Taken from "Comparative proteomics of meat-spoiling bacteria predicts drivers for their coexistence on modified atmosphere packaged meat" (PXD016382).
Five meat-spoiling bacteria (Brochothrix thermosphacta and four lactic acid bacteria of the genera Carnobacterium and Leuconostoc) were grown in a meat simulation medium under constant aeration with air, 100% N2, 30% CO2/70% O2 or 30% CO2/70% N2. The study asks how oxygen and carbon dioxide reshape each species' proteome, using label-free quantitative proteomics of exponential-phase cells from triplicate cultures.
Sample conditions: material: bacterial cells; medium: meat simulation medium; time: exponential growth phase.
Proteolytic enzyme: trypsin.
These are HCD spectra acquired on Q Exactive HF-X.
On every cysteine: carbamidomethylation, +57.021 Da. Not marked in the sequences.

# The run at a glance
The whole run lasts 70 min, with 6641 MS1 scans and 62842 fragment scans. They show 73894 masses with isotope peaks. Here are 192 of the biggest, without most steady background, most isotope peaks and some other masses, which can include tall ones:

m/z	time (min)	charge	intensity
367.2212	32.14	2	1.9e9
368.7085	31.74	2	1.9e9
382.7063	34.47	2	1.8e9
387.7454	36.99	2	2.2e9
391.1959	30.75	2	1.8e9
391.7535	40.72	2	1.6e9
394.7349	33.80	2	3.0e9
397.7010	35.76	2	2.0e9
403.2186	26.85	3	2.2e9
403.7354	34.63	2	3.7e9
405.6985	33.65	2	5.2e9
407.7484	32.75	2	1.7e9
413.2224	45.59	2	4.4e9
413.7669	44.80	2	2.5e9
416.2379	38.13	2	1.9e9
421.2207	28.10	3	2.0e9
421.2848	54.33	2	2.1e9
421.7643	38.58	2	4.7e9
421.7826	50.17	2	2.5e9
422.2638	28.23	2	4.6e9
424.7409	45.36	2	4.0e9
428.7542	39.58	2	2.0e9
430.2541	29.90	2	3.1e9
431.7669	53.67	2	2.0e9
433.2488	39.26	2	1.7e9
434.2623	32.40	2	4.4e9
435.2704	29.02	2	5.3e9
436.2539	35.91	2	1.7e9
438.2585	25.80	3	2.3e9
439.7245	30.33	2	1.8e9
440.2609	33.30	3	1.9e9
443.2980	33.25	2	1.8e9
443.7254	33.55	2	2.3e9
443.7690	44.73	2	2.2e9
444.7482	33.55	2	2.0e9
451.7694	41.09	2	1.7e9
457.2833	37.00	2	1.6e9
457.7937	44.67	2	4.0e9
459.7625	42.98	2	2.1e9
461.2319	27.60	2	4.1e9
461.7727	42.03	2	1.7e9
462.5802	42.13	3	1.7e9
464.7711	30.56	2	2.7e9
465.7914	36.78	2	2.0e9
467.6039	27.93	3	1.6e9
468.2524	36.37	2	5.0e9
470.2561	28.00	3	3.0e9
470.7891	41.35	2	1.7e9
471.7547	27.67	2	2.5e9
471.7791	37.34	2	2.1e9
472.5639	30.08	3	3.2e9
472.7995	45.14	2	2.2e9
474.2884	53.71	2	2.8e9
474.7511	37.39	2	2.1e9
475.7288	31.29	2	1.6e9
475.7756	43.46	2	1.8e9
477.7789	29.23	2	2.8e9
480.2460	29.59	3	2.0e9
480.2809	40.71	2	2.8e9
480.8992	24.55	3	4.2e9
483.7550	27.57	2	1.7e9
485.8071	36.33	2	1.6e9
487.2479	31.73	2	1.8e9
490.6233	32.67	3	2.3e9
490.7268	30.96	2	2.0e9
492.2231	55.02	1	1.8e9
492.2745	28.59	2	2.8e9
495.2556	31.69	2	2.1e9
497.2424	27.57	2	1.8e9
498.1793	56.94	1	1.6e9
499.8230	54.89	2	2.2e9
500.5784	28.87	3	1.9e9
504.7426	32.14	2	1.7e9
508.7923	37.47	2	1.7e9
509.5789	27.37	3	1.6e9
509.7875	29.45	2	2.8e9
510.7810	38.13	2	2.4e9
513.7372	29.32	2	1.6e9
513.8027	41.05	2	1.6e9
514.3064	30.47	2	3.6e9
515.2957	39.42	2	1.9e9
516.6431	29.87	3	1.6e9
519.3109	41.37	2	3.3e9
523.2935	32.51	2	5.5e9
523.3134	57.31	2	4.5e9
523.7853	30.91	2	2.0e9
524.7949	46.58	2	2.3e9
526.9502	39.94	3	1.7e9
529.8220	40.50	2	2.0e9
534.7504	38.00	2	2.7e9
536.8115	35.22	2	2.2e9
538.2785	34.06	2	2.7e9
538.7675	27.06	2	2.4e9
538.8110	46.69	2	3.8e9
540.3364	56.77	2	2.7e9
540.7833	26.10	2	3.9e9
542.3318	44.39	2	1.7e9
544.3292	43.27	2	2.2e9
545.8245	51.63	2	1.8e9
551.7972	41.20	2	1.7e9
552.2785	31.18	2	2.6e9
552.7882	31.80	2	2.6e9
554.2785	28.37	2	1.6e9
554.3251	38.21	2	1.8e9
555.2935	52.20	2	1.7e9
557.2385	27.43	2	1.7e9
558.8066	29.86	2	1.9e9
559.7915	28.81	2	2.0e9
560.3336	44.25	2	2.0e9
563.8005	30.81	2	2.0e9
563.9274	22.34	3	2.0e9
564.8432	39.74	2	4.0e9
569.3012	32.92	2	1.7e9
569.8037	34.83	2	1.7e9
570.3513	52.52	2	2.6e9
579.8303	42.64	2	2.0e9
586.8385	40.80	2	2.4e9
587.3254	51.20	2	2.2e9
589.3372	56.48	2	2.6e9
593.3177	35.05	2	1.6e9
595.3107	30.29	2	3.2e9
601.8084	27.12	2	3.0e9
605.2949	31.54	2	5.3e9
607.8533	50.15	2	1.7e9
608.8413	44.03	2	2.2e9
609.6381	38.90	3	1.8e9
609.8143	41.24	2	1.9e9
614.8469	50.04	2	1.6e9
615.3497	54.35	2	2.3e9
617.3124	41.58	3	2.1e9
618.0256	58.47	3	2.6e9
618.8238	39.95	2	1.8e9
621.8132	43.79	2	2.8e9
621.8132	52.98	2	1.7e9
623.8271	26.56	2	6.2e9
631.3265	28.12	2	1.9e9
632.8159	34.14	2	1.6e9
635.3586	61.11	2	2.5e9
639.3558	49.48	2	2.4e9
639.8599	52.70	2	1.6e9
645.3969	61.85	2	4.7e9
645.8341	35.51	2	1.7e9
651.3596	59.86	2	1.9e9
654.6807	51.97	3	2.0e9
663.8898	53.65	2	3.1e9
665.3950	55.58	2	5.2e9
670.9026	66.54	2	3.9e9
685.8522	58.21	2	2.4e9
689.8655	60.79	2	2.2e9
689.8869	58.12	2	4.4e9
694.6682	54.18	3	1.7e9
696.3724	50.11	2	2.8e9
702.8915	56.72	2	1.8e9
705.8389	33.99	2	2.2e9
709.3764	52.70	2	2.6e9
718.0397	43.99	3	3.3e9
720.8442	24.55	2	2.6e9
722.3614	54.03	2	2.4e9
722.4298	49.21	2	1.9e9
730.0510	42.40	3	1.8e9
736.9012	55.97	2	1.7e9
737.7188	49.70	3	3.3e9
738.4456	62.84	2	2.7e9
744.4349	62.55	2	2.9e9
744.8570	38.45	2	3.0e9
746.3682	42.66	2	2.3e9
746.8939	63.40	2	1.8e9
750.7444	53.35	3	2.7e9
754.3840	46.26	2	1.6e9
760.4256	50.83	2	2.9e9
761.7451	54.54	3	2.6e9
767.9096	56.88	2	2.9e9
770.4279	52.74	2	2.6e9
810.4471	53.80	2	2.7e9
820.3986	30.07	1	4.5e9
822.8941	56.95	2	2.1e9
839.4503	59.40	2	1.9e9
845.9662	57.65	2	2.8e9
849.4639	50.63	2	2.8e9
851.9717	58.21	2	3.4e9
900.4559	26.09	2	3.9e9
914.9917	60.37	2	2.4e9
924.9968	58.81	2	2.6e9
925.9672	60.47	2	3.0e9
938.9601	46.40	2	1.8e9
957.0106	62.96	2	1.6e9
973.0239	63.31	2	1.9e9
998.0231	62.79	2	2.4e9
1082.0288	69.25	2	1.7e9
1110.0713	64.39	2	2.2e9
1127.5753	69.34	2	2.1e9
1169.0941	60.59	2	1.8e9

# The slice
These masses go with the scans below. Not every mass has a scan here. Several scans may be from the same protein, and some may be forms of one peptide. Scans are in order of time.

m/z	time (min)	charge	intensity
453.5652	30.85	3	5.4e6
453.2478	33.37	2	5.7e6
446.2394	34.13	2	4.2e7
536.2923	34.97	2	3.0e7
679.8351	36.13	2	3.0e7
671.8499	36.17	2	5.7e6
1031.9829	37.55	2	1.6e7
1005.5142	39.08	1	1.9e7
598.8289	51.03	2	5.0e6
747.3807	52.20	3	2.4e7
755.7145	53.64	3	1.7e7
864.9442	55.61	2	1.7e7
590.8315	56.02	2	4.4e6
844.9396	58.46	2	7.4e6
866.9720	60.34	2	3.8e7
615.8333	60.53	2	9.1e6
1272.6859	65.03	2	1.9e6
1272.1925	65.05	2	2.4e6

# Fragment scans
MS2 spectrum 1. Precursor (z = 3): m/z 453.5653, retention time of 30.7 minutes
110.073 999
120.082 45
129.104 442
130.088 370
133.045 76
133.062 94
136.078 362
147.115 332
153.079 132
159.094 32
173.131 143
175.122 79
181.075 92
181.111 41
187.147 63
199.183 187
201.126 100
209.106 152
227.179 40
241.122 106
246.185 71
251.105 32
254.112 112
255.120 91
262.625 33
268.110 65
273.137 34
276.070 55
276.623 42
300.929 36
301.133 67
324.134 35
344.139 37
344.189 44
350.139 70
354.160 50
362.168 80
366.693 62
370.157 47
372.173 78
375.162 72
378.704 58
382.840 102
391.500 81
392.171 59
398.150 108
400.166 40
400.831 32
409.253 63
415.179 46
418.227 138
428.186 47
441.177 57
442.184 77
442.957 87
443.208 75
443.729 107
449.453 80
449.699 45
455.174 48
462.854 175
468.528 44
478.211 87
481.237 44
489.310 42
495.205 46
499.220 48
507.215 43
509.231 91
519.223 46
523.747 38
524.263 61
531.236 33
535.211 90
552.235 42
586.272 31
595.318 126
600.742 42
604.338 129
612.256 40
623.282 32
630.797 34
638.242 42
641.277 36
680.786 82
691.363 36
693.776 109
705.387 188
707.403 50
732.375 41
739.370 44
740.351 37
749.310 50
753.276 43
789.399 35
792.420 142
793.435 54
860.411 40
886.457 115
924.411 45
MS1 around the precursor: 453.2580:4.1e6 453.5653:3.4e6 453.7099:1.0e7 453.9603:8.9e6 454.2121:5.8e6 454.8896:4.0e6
Proposed peptide: LIAHSANSM(ox)GWR
ID confidence: 0.98
Other contenders: -
Protein: Acyl-CoA synthetase (RAK27_14900, A0AAW9JZ88)
Matched peaks: immonium H = 110.07 | immonium W = 159.09 | y1 = 175.12 | a2 = 199.18 | b2 = 227.18 | y6-NH3++ = 375.16 | y3 = 418.23 | y9++ = 531.24 | y6-NH3 = 749.31 | y8-CH4SO = 860.41 | y8 = 924.41

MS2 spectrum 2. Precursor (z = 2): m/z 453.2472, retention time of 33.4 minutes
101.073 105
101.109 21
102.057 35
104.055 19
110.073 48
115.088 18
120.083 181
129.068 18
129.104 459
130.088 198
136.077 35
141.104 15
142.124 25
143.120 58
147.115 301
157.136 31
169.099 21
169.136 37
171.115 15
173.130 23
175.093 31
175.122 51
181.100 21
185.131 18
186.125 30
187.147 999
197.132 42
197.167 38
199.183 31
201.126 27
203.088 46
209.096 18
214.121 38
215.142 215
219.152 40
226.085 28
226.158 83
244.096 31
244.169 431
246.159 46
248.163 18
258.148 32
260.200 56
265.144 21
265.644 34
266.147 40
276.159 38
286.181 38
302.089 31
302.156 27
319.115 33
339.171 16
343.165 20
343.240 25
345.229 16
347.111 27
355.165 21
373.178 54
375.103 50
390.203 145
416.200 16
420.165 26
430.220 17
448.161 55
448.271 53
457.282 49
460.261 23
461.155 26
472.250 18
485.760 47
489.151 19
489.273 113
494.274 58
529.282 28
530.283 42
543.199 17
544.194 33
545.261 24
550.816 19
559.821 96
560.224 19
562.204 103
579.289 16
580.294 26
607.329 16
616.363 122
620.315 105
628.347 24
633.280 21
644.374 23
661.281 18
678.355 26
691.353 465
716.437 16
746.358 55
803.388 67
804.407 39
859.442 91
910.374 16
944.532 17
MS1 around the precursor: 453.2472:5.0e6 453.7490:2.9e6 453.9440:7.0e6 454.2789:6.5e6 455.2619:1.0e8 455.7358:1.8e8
Proposed peptide: TLAMVNEK
ID confidence: 0.99
Other contenders: -
Protein: YhgE/Pip domain-containing protein (RAK27_10525, A0AAW9JU87)
Matched peaks: immonium K = 101.11 | immonium E = 102.06 | immonium M = 104.06 | y1-H2O = 129.10 | y1-NH3 = 130.09 | y1 = 147.12 | int(LA-CO) = 157.14 | int(AM-CO) = 175.09 | int(LA) = 185.13 | int(VN-CO) = 186.13 | a2 = 187.15 | b2-H2O = 197.13 | int(AM) = 203.09 | int(VN) = 214.12 | b2 = 215.14 | int(NE-H2O) = 226.09 | int(NE) = 244.10 | y2-H2O = 258.15 | y2 = 276.16 | b3 = 286.18 | int(AMV) = 302.16 | int(VNE) = 343.17 | y3-NH3 = 373.18 | y3 = 390.20 | int(AMVN) = 416.20 | y4-NH3 = 472.25 | y4 = 489.27 | y5 = 620.32 | y6 = 691.35

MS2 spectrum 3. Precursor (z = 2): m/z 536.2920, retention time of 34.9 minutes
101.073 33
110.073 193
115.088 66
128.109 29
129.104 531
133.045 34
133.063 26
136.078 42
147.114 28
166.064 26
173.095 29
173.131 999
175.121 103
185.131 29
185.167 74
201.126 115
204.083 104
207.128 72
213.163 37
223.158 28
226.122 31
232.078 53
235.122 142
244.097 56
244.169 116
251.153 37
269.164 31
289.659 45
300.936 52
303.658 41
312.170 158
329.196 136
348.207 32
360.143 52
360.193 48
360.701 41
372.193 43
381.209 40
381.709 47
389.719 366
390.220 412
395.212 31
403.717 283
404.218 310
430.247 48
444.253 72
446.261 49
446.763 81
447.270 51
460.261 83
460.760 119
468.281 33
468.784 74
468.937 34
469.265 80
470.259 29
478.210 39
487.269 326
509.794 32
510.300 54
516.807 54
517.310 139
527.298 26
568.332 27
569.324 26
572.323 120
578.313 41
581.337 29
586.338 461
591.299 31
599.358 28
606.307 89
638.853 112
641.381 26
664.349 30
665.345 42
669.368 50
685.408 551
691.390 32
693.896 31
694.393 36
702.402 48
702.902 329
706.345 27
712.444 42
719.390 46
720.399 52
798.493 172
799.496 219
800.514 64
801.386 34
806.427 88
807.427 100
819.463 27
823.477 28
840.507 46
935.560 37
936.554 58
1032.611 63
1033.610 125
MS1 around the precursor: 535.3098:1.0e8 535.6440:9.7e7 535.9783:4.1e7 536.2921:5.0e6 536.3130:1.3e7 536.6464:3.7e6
Proposed peptide: CAQLQNLPK
ID confidence: 0.90
Other contenders: -
Protein: Acyl-CoA synthetase (RAK27_14900, A0AAW9JZ88)
Matched peaks: immonium Q = 101.07 | y1-H2O = 129.10 | a1 = 133.05 | y1 = 147.11 | a2 = 204.08 | b2 = 232.08 | y2 = 244.17 | y5 = 599.36 | y6 = 712.44 | y7-NH3 = 823.48 | y7 = 840.51
Another precursor seems to contribute: SLKDQPHIVVGTPGR, charge 3, m/z 535.31; its peaks: y1 = 175.12 | b2 = 201.13 | y3 = 329.20 | y4 = 430.25 | b4 = 444.25 | y5 = 487.27 | y6 = 586.34 | b6 = 669.37 | y7 = 685.41 | y8 = 798.49 | b7 = 806.43 | y10 = 1032.61

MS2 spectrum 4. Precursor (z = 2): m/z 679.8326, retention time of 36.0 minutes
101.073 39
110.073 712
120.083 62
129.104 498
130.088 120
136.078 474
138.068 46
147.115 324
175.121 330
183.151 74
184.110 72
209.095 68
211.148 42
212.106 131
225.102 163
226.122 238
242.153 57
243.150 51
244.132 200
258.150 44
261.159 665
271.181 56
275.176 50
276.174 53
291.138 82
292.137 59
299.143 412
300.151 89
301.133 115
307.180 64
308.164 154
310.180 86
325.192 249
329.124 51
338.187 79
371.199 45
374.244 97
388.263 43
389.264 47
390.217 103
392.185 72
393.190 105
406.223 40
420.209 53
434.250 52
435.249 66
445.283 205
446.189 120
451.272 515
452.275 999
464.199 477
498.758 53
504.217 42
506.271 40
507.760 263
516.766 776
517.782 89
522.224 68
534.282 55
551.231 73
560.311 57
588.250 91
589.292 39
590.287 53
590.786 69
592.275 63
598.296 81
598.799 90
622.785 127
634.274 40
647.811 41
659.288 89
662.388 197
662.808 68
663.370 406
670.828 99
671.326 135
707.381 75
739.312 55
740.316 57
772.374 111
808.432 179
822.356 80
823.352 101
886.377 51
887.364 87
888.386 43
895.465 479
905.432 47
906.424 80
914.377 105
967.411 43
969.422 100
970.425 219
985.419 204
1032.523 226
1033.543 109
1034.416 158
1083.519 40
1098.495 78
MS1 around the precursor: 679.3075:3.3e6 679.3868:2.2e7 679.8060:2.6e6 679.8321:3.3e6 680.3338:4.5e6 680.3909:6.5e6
Proposed peptide: YYHSTFDAINK
ID confidence: 0.99
Other contenders: -
Protein: Acyl-CoA synthetase (RAK27_14900, A0AAW9JZ88)
Matched peaks: immonium H = 110.07 | immonium F = 120.08 | y1-H2O = 129.10 | y1-NH3 = 130.09 | immonium Y = 136.08 | y1 = 147.12 | int(HS) = 225.10 | y2-H2O = 243.15 | y2-NH3 = 244.13 | y2 = 261.16 | a2 = 299.14 | int(YH) = 301.13 | y3 = 374.24 | y4 = 445.28 | b3-H2O = 446.19 | b3 = 464.20 | y9-H2O++ = 507.76 | y9++ = 516.77 | b4 = 551.23 | y5 = 560.31 | y10-H2O++ = 589.29 | y10++ = 598.30 | y10++ isotope = 598.80 | b5-H2O = 634.27 | p-H2O++ = 670.83 | p-H2O++ isotope = 671.33 | y6 = 707.38 | y7 = 808.43 | y8 = 895.47 | b7 = 914.38 | b8-H2O = 967.41 | b8 = 985.42 | y9 = 1032.52 | b9 = 1098.50
Another precursor seems to contribute: NPIFM(ox)M(ox)SDSGAR, charge 2, m/z 679.31; its peaks: y1 = 175.12 | b2 = 212.11 | b3 = 325.19 | y4 = 390.22 | y6 = 592.28 | y7 = 739.31

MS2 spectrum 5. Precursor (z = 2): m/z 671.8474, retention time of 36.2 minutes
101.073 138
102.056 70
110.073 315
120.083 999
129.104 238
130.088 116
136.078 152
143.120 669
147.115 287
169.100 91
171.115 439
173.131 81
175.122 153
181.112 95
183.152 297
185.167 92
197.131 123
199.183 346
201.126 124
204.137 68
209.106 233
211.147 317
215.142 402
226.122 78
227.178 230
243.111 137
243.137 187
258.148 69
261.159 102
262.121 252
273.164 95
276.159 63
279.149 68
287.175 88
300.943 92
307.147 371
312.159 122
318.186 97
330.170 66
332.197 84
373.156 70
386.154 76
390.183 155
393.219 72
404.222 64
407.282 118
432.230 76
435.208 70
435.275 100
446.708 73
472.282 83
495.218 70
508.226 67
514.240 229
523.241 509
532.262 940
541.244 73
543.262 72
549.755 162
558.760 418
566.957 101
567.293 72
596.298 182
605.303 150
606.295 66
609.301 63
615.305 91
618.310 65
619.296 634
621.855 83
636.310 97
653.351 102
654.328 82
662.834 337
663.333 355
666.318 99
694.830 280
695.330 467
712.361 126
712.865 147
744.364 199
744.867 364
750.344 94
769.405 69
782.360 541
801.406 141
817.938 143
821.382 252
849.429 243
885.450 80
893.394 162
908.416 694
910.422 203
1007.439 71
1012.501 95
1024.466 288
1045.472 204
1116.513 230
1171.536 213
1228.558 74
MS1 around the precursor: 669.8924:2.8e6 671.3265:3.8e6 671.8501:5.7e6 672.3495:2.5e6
Relative to scan 1, the neutral mass is about 15.99 Da lighter. Shared peaks include scan 1's b2 and y1. Shifted by that mass, divided by the ion's charge: scan 1's y8 to 908.42, y9++ to 523.24.
Proposed peptide: LIAHSANSMGWR
ID confidence: 0.99
Other contenders: -
Protein: Acyl-CoA synthetase (RAK27_14900, A0AAW9JZ88)
Matched peaks: immonium H = 110.07 | y1 = 175.12 | a2 = 199.18 | b2 = 227.18 | a4 = 407.28 | b4 = 435.28 | y9-H2O++ = 514.24 | y9++ = 523.24 | y10-H2O++ = 549.76 | y10++ = 558.76 | y11-H2O++ = 606.30 | y11++ = 615.31 | p-H2O++ = 662.83 | p-NH3++ = 663.33 | y6 = 750.34 | y7 = 821.38 | y8 = 908.42 | y9 = 1045.47 | y10 = 1116.51

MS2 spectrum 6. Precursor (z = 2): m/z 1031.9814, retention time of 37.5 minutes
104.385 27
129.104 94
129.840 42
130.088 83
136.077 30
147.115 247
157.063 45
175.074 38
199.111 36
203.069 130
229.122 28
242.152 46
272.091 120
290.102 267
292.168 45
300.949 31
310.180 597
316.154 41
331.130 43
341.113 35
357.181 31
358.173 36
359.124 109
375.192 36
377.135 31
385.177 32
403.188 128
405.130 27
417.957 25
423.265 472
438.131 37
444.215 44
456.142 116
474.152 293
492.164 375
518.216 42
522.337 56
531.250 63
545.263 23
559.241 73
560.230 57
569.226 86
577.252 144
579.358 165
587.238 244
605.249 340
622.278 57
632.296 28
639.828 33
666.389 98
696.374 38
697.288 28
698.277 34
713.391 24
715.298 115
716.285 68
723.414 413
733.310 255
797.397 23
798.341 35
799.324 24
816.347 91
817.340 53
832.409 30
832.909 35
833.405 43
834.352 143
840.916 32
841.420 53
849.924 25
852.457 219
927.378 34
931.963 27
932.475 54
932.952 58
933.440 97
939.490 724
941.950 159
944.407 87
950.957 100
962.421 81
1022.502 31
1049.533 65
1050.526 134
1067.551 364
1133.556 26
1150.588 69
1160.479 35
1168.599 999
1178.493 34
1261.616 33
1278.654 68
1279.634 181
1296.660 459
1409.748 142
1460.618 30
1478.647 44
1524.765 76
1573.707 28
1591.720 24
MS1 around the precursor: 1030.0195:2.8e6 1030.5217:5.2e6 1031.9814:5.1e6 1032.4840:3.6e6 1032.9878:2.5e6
Proposed peptide: none found

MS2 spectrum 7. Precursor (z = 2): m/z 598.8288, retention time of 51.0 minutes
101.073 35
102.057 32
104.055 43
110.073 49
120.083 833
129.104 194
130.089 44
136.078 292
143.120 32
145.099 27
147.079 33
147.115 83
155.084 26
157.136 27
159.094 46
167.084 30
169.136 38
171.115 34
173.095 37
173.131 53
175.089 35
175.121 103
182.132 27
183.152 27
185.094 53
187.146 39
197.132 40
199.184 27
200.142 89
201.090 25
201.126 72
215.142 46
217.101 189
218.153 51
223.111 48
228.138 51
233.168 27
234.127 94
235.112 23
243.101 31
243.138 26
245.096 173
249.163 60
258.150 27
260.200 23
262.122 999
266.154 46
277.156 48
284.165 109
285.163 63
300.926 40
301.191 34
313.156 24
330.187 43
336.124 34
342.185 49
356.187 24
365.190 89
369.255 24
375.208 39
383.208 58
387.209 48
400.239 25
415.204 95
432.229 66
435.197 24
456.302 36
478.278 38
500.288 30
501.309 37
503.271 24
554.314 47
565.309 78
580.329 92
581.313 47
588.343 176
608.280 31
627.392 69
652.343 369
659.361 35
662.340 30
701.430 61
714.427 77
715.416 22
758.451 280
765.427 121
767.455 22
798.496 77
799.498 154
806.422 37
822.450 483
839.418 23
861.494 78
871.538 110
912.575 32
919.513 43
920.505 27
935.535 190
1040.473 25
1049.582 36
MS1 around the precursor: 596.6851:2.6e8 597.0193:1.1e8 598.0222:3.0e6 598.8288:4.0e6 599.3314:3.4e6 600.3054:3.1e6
Proposed peptide: FNIGISSLM(ox)AK
ID confidence: 0.99
Other contenders: -
Protein: Acyl-CoA synthetase (RAK27_14900, A0AAW9JZ88)
Matched peaks: immonium M = 104.06 | immonium F = 120.08 | y1-H2O = 129.10 | y1-NH3 = 130.09 | int(IG-CO) = 143.12 | y1 = 147.12 | int(IG) = 171.12 | y2-H2O = 200.14 | y2-NH3 = 201.13 | y2 = 218.15 | int(NI) = 228.14 | a2 = 234.13 | b2-NH3 = 245.10 | int(GIS) = 258.15 | b2 = 262.12 | y3-CH4SO = 301.19 | y3 = 365.19 | b3 = 375.21 | b4-NH3 = 415.20 | b4 = 432.23 | int(SSLM(ox)) = 435.20 | y4 = 478.28 | y5-CH4SO = 501.31 | y5 = 565.31 | y6-CH4SO = 588.34 | y6 = 652.34 | y7-CH4SO = 701.43 | y8-CH4SO = 758.45 | y7 = 765.43 | y8 = 822.45 | y9-CH4SO = 871.54 | y9 = 935.54 | y10 = 1049.58

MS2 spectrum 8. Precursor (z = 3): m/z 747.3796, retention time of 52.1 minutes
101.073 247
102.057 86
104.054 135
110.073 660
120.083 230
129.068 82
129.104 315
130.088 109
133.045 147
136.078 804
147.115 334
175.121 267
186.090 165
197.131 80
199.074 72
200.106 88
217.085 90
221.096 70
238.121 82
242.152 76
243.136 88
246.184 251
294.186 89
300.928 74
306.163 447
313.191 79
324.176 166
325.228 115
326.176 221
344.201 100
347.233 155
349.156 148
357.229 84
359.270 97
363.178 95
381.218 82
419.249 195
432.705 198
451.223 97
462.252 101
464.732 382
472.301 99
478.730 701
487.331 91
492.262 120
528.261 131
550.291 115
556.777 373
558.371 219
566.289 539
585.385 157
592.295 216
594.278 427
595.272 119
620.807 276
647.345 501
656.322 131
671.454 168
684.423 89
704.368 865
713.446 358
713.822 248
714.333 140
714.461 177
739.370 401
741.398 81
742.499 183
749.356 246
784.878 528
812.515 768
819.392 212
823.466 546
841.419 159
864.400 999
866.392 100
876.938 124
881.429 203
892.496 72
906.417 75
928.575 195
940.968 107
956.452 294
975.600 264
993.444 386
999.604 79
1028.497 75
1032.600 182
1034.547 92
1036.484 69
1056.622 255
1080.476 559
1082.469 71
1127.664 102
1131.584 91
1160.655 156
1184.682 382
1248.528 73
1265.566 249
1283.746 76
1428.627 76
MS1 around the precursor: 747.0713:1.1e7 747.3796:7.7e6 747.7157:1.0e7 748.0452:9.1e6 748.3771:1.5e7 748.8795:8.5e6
Proposed peptide: KPVFLQVYGQSECGPMIMR
ID confidence: 0.99
Other contenders: -
Protein: Acyl-CoA synthetase (RAK27_14900, A0AAW9JZ88)
Matched peaks: immonium Q = 101.07 | immonium E = 102.06 | immonium M = 104.05 | immonium F = 120.08 | immonium C(cam) = 133.05 | immonium Y = 136.08 | y1 = 175.12 | y2 = 306.16 | y5++ = 324.18 | b3 = 325.23 | int(PVF) = 344.20 | int(YGQ) = 349.16 | b6++ = 357.23 | y3 = 419.25 | y7++ = 432.71 | b4 = 472.30 | y4 = 550.29 | b5 = 585.39 | y5 = 647.35 | y6 = 704.37 | b6 = 713.45 | b7 = 812.52 | y7 = 864.40 | y8 = 993.44 | b9 = 1032.60 | y9 = 1080.48 | b10 = 1160.66 | y11-NH3 = 1248.53 | y11 = 1265.57 | y12 = 1428.63

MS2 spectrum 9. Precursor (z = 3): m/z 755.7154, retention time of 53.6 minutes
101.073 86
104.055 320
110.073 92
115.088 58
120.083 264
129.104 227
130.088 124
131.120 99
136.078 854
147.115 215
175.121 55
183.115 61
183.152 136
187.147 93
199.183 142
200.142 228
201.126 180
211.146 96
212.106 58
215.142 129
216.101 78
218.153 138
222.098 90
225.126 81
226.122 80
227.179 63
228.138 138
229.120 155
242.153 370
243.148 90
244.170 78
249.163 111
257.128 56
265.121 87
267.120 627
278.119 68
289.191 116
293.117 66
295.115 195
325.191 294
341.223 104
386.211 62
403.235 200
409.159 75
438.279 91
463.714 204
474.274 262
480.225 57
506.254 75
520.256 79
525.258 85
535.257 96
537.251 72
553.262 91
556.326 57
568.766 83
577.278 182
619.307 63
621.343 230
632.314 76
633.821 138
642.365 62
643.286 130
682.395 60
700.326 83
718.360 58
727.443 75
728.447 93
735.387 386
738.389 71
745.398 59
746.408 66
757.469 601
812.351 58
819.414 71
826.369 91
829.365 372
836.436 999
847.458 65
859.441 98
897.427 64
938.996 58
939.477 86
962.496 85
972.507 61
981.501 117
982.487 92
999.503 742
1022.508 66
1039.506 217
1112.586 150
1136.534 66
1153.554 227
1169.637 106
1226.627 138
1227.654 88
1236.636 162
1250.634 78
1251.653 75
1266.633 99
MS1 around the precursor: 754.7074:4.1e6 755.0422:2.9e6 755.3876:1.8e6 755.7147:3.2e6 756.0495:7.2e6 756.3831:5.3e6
Proposed peptide: MYNKYEPLNLYTNFANAAK
ID confidence: 0.99
Other contenders: -
Protein: Acyl-CoA synthetase (RAK27_14900, A0AAW9JZ88)
Matched peaks: immonium M = 104.06 | immonium F = 120.08 | y1-H2O = 129.10 | y1-NH3 = 130.09 | immonium Y = 136.08 | y1 = 147.12 | int(PL-CO) = 183.15 | y2-H2O = 200.14 | y2-NH3 = 201.13 | int(PL) = 211.15 | int(TN) = 216.10 | y2 = 218.15 | int(LN) = 228.14 | int(NK) = 243.15 | int(ANA) = 257.13 | int(YT) = 265.12 | a2 = 267.12 | int(YN) = 278.12 | y3 = 289.19 | int(YE) = 293.12 | b2 = 295.12 | int(PLN) = 325.19 | int(LNL) = 341.22 | y4-NH3 = 386.21 | y4 = 403.24 | b3 = 409.16 | int(PLNL) = 438.28 | b7++ = 463.71 | y5 = 474.27 | b8++ = 520.26 | int(NKYE) = 535.26 | b4 = 537.25 | b9-NH3++ = 568.77 | b9++ = 577.28 | y6 = 621.34 | b10++ = 633.82 | b5 = 700.33 | y7-NH3 = 718.36 | y7 = 735.39 | y8-NH3 = 819.41 | b6 = 829.37 | y8 = 836.44 | y9-H2O = 981.50 | y9 = 999.50 | b8 = 1039.51 | y10 = 1112.59 | b9 = 1153.55 | y11 = 1226.63 | b10 = 1266.63

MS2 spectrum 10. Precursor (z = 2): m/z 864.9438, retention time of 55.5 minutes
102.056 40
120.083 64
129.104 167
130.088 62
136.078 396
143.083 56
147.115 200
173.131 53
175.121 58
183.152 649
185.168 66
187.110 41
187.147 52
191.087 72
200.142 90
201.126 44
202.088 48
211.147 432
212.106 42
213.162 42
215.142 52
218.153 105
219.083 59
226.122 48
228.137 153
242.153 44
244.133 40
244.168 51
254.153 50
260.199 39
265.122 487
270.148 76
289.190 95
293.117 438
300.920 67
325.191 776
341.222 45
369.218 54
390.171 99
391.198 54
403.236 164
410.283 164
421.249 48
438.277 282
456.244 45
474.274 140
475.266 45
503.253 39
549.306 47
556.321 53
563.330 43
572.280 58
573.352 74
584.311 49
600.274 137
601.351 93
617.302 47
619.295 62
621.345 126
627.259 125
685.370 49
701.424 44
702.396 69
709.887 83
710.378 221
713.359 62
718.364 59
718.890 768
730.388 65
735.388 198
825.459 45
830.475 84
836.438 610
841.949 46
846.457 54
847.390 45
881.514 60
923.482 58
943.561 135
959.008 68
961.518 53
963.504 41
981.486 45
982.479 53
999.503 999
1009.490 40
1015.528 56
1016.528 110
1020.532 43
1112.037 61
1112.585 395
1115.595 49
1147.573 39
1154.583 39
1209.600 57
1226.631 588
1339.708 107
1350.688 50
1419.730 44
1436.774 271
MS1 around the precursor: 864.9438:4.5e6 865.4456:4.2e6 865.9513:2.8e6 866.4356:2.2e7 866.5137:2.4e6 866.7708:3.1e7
Compared with scan 9, this peptide measures about 536.25 Da lighter. Recurring here: that scan's y4, y5, y6, y7, y8, y9, y10 and y11. Moved by the same mass: that scan's b6 to 293.12 (b2 here), b8 to 503.25 (b4 here), b9 to 617.30 (b5 here), b10 to 730.39 (b6 here).
Proposed peptide: YEPLNLYTNFANAAK
ID confidence: 0.99
Other contenders: -
Protein: Acyl-CoA synthetase (RAK27_14900, A0AAW9JZ88)
Matched peaks: immonium E = 102.06 | immonium F = 120.08 | y1-H2O = 129.10 | y1-NH3 = 130.09 | immonium Y = 136.08 | int(AA) = 143.08 | y1 = 147.12 | int(PL-CO) = 183.15 | y2-H2O = 200.14 | y2-NH3 = 201.13 | int(PL) = 211.15 | y2 = 218.15 | int(LN) = 228.14 | a2 = 265.12 | y3 = 289.19 | b2 = 293.12 | int(PLN) = 325.19 | int(LNL) = 341.22 | b3 = 390.17 | y4 = 403.24 | int(PLNL) = 438.28 | y5 = 474.27 | b4 = 503.25 | b5-NH3 = 600.27 | b5 = 617.30 | y6 = 621.35 | a6 = 702.40 | y13-H2O++ = 709.89 | y13-NH3++ = 710.38 | b6-NH3 = 713.36 | y7-NH3 = 718.36 | y13++ = 718.89 | b6 = 730.39 | y7 = 735.39 | y8 = 836.44 | y9-H2O = 981.49 | y9-NH3 = 982.48 | y9 = 999.50 | y10 = 1112.59 | y11-NH3 = 1209.60 | y11 = 1226.63 | y12 = 1339.71 | y13 = 1436.77

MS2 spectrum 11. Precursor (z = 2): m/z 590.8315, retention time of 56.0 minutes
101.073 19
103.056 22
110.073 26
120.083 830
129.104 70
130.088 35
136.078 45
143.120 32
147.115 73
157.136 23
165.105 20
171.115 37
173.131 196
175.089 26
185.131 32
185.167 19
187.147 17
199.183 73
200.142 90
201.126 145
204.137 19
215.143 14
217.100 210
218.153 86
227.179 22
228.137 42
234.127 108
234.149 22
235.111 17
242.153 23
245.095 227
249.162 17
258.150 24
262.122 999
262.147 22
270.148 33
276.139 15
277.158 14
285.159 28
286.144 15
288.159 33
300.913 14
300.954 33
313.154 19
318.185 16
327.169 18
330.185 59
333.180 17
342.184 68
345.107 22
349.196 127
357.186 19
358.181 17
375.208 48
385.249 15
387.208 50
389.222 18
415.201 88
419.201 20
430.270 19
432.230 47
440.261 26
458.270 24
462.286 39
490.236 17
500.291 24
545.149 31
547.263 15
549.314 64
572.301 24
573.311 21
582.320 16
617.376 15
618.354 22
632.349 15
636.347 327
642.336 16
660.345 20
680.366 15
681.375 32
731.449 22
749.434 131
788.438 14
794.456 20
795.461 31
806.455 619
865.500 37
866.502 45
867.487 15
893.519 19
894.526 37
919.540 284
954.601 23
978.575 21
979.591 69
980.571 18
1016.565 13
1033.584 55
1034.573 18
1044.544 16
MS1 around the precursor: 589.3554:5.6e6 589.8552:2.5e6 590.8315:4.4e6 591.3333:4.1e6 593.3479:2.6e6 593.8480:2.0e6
Relative to scan 7, this peptide measures about 15.99 Da lighter. The peaks in common include that scan's b2, b3, b4, y1 and y2. Shifted by that mass: scan 7's y3 to 349.20, y4 to 462.29, y5 to 549.31, y6 to 636.35, y7 to 749.43.
Proposed peptide: FNIGISSLMAK
ID confidence: 0.99
Other contenders: -
Protein: Acyl-CoA synthetase (RAK27_14900, A0AAW9JZ88)
Matched peaks: immonium F = 120.08 | y1-H2O = 129.10 | y1-NH3 = 130.09 | int(IG-CO) = 143.12 | y1 = 147.12 | int(IG) = 171.12 | y2-H2O = 200.14 | y2-NH3 = 201.13 | y2 = 218.15 | int(NI) = 228.14 | a2 = 234.13 | b2-NH3 = 245.10 | int(GIS) = 258.15 | b2 = 262.12 | int(ISS-H2O) = 270.15 | int(NIG) = 285.16 | int(ISS) = 288.16 | y3 = 349.20 | b3-NH3 = 358.18 | b3 = 375.21 | b4-NH3 = 415.20 | int(SSLM) = 419.20 | b4 = 432.23 | y4 = 462.29 | y5 = 549.31 | p-NH3++ = 582.32 | b6 = 632.35 | y6 = 636.35 | y7 = 749.43 | y8-H2O = 788.44 | y8 = 806.46 | y9 = 919.54 | y10-NH3 = 1016.57 | y10 = 1033.58

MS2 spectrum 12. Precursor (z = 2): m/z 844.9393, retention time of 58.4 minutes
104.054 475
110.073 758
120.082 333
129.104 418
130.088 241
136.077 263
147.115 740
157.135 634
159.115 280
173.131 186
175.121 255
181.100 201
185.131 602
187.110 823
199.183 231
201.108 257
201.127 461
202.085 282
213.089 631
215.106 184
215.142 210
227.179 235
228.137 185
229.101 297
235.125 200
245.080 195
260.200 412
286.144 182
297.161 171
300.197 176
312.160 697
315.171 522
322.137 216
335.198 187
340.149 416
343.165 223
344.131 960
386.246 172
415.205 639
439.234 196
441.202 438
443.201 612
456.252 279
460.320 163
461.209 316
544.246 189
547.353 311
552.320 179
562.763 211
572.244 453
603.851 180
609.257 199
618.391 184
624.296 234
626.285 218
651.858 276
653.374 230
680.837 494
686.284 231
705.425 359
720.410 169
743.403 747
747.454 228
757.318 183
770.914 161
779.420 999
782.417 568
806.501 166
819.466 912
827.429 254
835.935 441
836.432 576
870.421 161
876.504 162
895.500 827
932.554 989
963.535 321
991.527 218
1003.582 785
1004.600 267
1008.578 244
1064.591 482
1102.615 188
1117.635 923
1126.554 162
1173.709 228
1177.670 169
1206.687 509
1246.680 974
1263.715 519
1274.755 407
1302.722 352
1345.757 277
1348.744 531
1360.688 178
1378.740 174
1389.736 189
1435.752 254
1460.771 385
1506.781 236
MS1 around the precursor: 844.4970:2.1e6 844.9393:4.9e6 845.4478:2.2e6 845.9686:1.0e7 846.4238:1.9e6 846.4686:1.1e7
Proposed peptide: MPDVENALNSASSLIK
ID confidence: 0.99
Other contenders: -
Protein: YhgE/Pip domain-containing protein (RAK27_10525, A0AAW9JU87)
Matched peaks: immonium M = 104.05 | y1-H2O = 129.10 | y1-NH3 = 130.09 | y1 = 147.12 | a2 = 201.11 | b2 = 229.10 | y2 = 260.20 | int(LNS-H2O) = 297.16 | int(PDV) = 312.16 | int(LNS) = 315.17 | int(VEN) = 343.17 | b3 = 344.13 | a4 = 415.21 | int(PDVE) = 441.20 | b4 = 443.20 | y4 = 460.32 | y5 = 547.35 | b5 = 572.24 | y6 = 618.39 | int(PDVENA) = 626.29 | b6 = 686.28 | y7 = 705.43 | b7 = 757.32 | y15-NH3++ = 770.91 | y15++ = 779.42 | y8 = 819.47 | p-H2O++ = 835.94 | p-NH3++ = 836.43 | b8 = 870.42 | y9 = 932.55 | y10 = 1003.58 | y11 = 1117.64 | y12 = 1246.68 | y13 = 1345.76 | y14 = 1460.77

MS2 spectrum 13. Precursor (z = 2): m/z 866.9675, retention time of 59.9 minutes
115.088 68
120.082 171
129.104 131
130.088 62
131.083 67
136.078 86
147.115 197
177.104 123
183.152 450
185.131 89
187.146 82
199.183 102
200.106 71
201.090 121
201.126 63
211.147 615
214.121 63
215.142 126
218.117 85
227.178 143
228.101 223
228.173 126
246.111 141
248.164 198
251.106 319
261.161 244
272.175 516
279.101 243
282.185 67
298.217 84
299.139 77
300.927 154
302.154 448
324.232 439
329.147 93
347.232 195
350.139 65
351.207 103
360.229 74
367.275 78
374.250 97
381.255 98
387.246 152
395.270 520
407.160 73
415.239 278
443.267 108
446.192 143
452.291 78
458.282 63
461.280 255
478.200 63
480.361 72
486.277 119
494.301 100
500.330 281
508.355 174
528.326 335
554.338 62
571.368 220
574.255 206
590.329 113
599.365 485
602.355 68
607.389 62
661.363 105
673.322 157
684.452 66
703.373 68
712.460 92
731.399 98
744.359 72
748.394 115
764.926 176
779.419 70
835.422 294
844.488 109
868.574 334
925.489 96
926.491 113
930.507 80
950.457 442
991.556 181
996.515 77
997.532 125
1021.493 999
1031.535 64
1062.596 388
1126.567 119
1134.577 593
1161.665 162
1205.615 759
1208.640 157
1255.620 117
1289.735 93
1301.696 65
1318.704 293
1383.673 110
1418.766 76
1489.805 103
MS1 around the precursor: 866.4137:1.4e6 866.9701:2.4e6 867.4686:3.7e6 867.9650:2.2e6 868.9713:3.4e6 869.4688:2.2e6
Proposed peptide: GFPLLAIADSSAENVTK
ID confidence: 0.99
Other contenders: -
Protein: Acyl-CoA synthetase (RAK27_14900, A0AAW9JZ88)
Matched peaks: immonium F = 120.08 | y1-H2O = 129.10 | y1-NH3 = 130.09 | y1 = 147.12 | a2 = 177.10 | int(SSA-H2O) = 228.10 | int(SSA) = 246.11 | y2 = 248.16 | int(LLA) = 298.22 | b3 = 302.15 | int(PLL) = 324.23 | y3 = 347.23 | a4 = 387.25 | int(PLLA) = 395.27 | b4 = 415.24 | y4-H2O = 443.27 | y4 = 461.28 | a5 = 500.33 | int(PLLAI) = 508.36 | b5 = 528.33 | a6 = 571.37 | y5 = 590.33 | b6 = 599.37 | y6 = 661.36 | y7 = 748.39 | y15++ = 764.93 | y8 = 835.42 | y9 = 950.46 | y10 = 1021.49 | y11 = 1134.58 | y12 = 1205.62 | y13 = 1318.70

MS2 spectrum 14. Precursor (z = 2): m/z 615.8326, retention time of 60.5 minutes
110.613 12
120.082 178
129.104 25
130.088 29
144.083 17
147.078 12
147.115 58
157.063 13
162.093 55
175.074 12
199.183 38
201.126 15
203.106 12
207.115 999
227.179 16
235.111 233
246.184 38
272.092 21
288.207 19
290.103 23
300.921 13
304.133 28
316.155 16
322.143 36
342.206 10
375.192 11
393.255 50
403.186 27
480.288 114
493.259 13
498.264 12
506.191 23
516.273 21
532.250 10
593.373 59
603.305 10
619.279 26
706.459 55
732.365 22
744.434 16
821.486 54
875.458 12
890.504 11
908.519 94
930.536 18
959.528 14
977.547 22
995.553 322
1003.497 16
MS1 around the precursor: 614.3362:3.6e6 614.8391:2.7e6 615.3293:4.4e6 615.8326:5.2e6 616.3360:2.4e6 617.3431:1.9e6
Proposed peptide: SFSSDLLSFVK via the M+1 peak
ID confidence: 0.99
Other contenders: -
Protein: YhgE/Pip domain-containing protein (RAK27_10525, A0AAW9JU87)
Matched peaks: immonium F = 120.08 | y1-H2O = 129.10 | y1-NH3 = 130.09 | int(SS-CO) = 147.08 | y1 = 147.12 | int(SS-H2O) = 157.06 | int(SS) = 175.07 | int(LL-CO) = 199.18 | int(LS) = 201.13 | a2 = 207.12 | int(LL) = 227.18 | b2 = 235.11 | y2 = 246.18 | int(SSD-H2O) = 272.09 | int(SSD) = 290.10 | b3-H2O = 304.13 | int(SDL) = 316.16 | b3 = 322.14 | int(DLL) = 342.21 | y3 = 393.26 | int(SSDL) = 403.19 | y4 = 480.29 | b5-H2O = 506.19 | y5 = 593.37 | b6-H2O = 619.28 | y6 = 706.46 | b7-H2O = 732.37 | y7 = 821.49 | y8-H2O = 890.50 | y8 = 908.52 | y9-H2O = 977.55 | y9 = 995.55

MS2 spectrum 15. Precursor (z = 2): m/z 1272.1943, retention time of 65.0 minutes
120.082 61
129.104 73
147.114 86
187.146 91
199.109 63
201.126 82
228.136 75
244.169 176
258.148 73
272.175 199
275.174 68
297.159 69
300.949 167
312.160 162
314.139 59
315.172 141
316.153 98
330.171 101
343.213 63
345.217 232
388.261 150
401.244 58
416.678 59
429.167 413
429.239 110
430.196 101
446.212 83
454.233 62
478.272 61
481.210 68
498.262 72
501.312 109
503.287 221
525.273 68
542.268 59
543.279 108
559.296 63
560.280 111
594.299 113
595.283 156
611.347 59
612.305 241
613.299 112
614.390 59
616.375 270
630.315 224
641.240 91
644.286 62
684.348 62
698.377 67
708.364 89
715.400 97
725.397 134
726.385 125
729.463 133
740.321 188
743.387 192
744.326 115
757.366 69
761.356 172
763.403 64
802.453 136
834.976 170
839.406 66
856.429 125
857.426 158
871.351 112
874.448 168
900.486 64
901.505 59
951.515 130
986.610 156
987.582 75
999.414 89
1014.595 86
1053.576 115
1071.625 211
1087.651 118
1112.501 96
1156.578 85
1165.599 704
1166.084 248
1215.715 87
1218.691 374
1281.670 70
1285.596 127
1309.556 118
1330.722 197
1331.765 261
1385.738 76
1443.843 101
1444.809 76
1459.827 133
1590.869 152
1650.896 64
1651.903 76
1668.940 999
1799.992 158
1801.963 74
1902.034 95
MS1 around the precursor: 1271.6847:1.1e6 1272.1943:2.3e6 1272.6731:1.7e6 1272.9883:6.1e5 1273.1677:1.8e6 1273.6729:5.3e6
Proposed peptide: ISEVNSLMPQLDQTGSLILDLQK via the M+1 peak
ID confidence: 0.99
Other contenders: -
Protein: YhgE/Pip domain-containing protein (RAK27_10525, A0AAW9JU87)
Matched peaks: y1-H2O = 129.10 | y1 = 147.11 | b2 = 201.13 | y2-NH3 = 258.15 | y2 = 275.17 | int(NSL-H2O) = 297.16 | b3-H2O = 312.16 | int(NSL) = 315.17 | int(SEV) = 316.15 | b3 = 330.17 | y3 = 388.26 | a4 = 401.24 | b4 = 429.24 | int(SEVN) = 430.20 | int(NSLM) = 446.21 | int(PQLD) = 454.23 | y4 = 503.29 | b5-H2O = 525.27 | b5 = 543.28 | b6-H2O = 612.31 | b6-NH3 = 613.30 | y5 = 616.38 | b6 = 630.32 | b7-H2O = 725.40 | b7-NH3 = 726.39 | y6 = 729.46 | b7 = 743.39 | y15++ = 834.98 | b8-H2O = 856.43 | b8-NH3 = 857.43 | b8 = 874.45 | y16++ = 900.49 | y9 = 986.61 | y10 = 1087.65 | y11 = 1215.72 | y12 = 1330.72 | y13 = 1443.84 | y15-H2O = 1650.90 | y15-NH3 = 1651.90 | y15 = 1668.94 | y16 = 1799.99

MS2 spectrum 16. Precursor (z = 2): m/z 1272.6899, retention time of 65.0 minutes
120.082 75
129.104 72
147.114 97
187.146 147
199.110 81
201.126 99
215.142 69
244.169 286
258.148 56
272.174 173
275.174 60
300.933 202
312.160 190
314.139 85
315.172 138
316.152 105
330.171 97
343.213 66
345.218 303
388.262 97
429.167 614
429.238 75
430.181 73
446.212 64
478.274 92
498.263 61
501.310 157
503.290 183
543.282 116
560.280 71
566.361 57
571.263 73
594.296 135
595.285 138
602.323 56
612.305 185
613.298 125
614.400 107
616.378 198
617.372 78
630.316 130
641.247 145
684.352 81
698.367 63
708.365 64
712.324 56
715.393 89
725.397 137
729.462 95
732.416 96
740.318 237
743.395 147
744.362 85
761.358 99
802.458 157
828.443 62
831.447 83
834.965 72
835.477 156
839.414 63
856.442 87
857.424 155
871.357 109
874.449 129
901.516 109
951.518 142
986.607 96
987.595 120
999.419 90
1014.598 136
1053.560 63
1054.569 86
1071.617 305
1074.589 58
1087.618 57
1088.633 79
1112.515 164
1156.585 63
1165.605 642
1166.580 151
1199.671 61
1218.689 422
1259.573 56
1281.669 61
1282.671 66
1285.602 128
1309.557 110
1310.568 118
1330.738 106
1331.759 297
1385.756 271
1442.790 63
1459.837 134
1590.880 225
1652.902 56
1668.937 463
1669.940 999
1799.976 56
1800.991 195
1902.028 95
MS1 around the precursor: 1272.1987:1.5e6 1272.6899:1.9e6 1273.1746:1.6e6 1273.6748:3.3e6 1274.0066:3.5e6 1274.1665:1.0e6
Proposed peptide: ISEVNSLMPQLDQTGSLILDLQK via the M+2 peak
ID confidence: 0.85
Other contenders: ISEVNSLMPQ(deam)LDQTGSLILDLQK via the M+1 peak, 0.10
The extra dalton could be deamidation or an isotope peak.
Protein: YhgE/Pip domain-containing protein (RAK27_10525, A0AAW9JU87)
Matched peaks (best match): y1-H2O = 129.10 | y1 = 147.11 | b2 = 201.13 | y2-NH3 = 258.15 | y2 = 275.17 | b3-H2O = 312.16 | int(NSL) = 315.17 | int(SEV) = 316.15 | b3 = 330.17 | y3 = 388.26 | b4 = 429.24 | int(NSLM) = 446.21 | y4 = 503.29 | b5 = 543.28 | a6 = 602.32 | b6-H2O = 612.31 | b6-NH3 = 613.30 | y5 = 616.38 | b6 = 630.32 | b7-H2O = 725.40 | y6 = 729.46 | b7 = 743.40 | y15++ = 834.97 | b8-H2O = 856.44 | b8-NH3 = 857.42 | b8 = 874.45 | y9 = 986.61 | y12 = 1330.74 | y15 = 1668.94 | y15 isotope = 1669.94 | y16 = 1799.98 | y16 isotope = 1800.99

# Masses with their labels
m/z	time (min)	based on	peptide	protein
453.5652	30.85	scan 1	LIAHSANSM(ox)GWR	Acyl-CoA synthetase (A0AAW9JZ88)
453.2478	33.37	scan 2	TLAMVNEK	YhgE/Pip domain-containing protein (A0AAW9JU87)
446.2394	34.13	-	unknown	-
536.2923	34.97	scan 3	CAQLQNLPK	Acyl-CoA synthetase (A0AAW9JZ88)
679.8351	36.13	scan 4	YYHSTFDAINK	Acyl-CoA synthetase (A0AAW9JZ88)
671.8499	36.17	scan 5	LIAHSANSMGWR	Acyl-CoA synthetase (A0AAW9JZ88)
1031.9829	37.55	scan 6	unknown	-
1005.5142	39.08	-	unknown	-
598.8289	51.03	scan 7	FNIGISSLM(ox)AK	Acyl-CoA synthetase (A0AAW9JZ88)
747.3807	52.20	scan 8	KPVFLQVYGQSECGPMIMR	Acyl-CoA synthetase (A0AAW9JZ88)
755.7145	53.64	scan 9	MYNKYEPLNLYTNFANAAK	Acyl-CoA synthetase (A0AAW9JZ88)
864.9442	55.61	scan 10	YEPLNLYTNFANAAK	Acyl-CoA synthetase (A0AAW9JZ88)
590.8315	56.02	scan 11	FNIGISSLMAK	Acyl-CoA synthetase (A0AAW9JZ88)
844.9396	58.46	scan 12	MPDVENALNSASSLIK	YhgE/Pip domain-containing protein (A0AAW9JU87)
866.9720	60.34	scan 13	GFPLLAIADSSAENVTK	Acyl-CoA synthetase (A0AAW9JZ88)
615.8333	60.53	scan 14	SFSSDLLSFVK via the M+1 peak	YhgE/Pip domain-containing protein (A0AAW9JU87)
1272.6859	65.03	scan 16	ISEVNSLMPQLDQTGSLILDLQK via the M+2 peak	YhgE/Pip domain-containing protein (A0AAW9JU87)
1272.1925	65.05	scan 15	ISEVNSLMPQLDQTGSLILDLQK via the M+1 peak	YhgE/Pip domain-containing protein (A0AAW9JU87)

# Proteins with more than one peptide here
- Scans 1, 3, 4, 5, 7, 8, 9, 10, 11 and 13: 8 peptides of Acyl-CoA synthetase (RAK27_14900, A0AAW9JZ88). These scans cover residues 1-19, 127-135, 178-189, 217-244, 280-290 and 304-322 of its 506 residues.
- Scans 2, 12, 14, 15 and 16: 4 peptides of YhgE/Pip domain-containing protein (RAK27_10525, A0AAW9JU87). These scans cover residues 119-129, 252-274 and 611-634 of its 900 residues.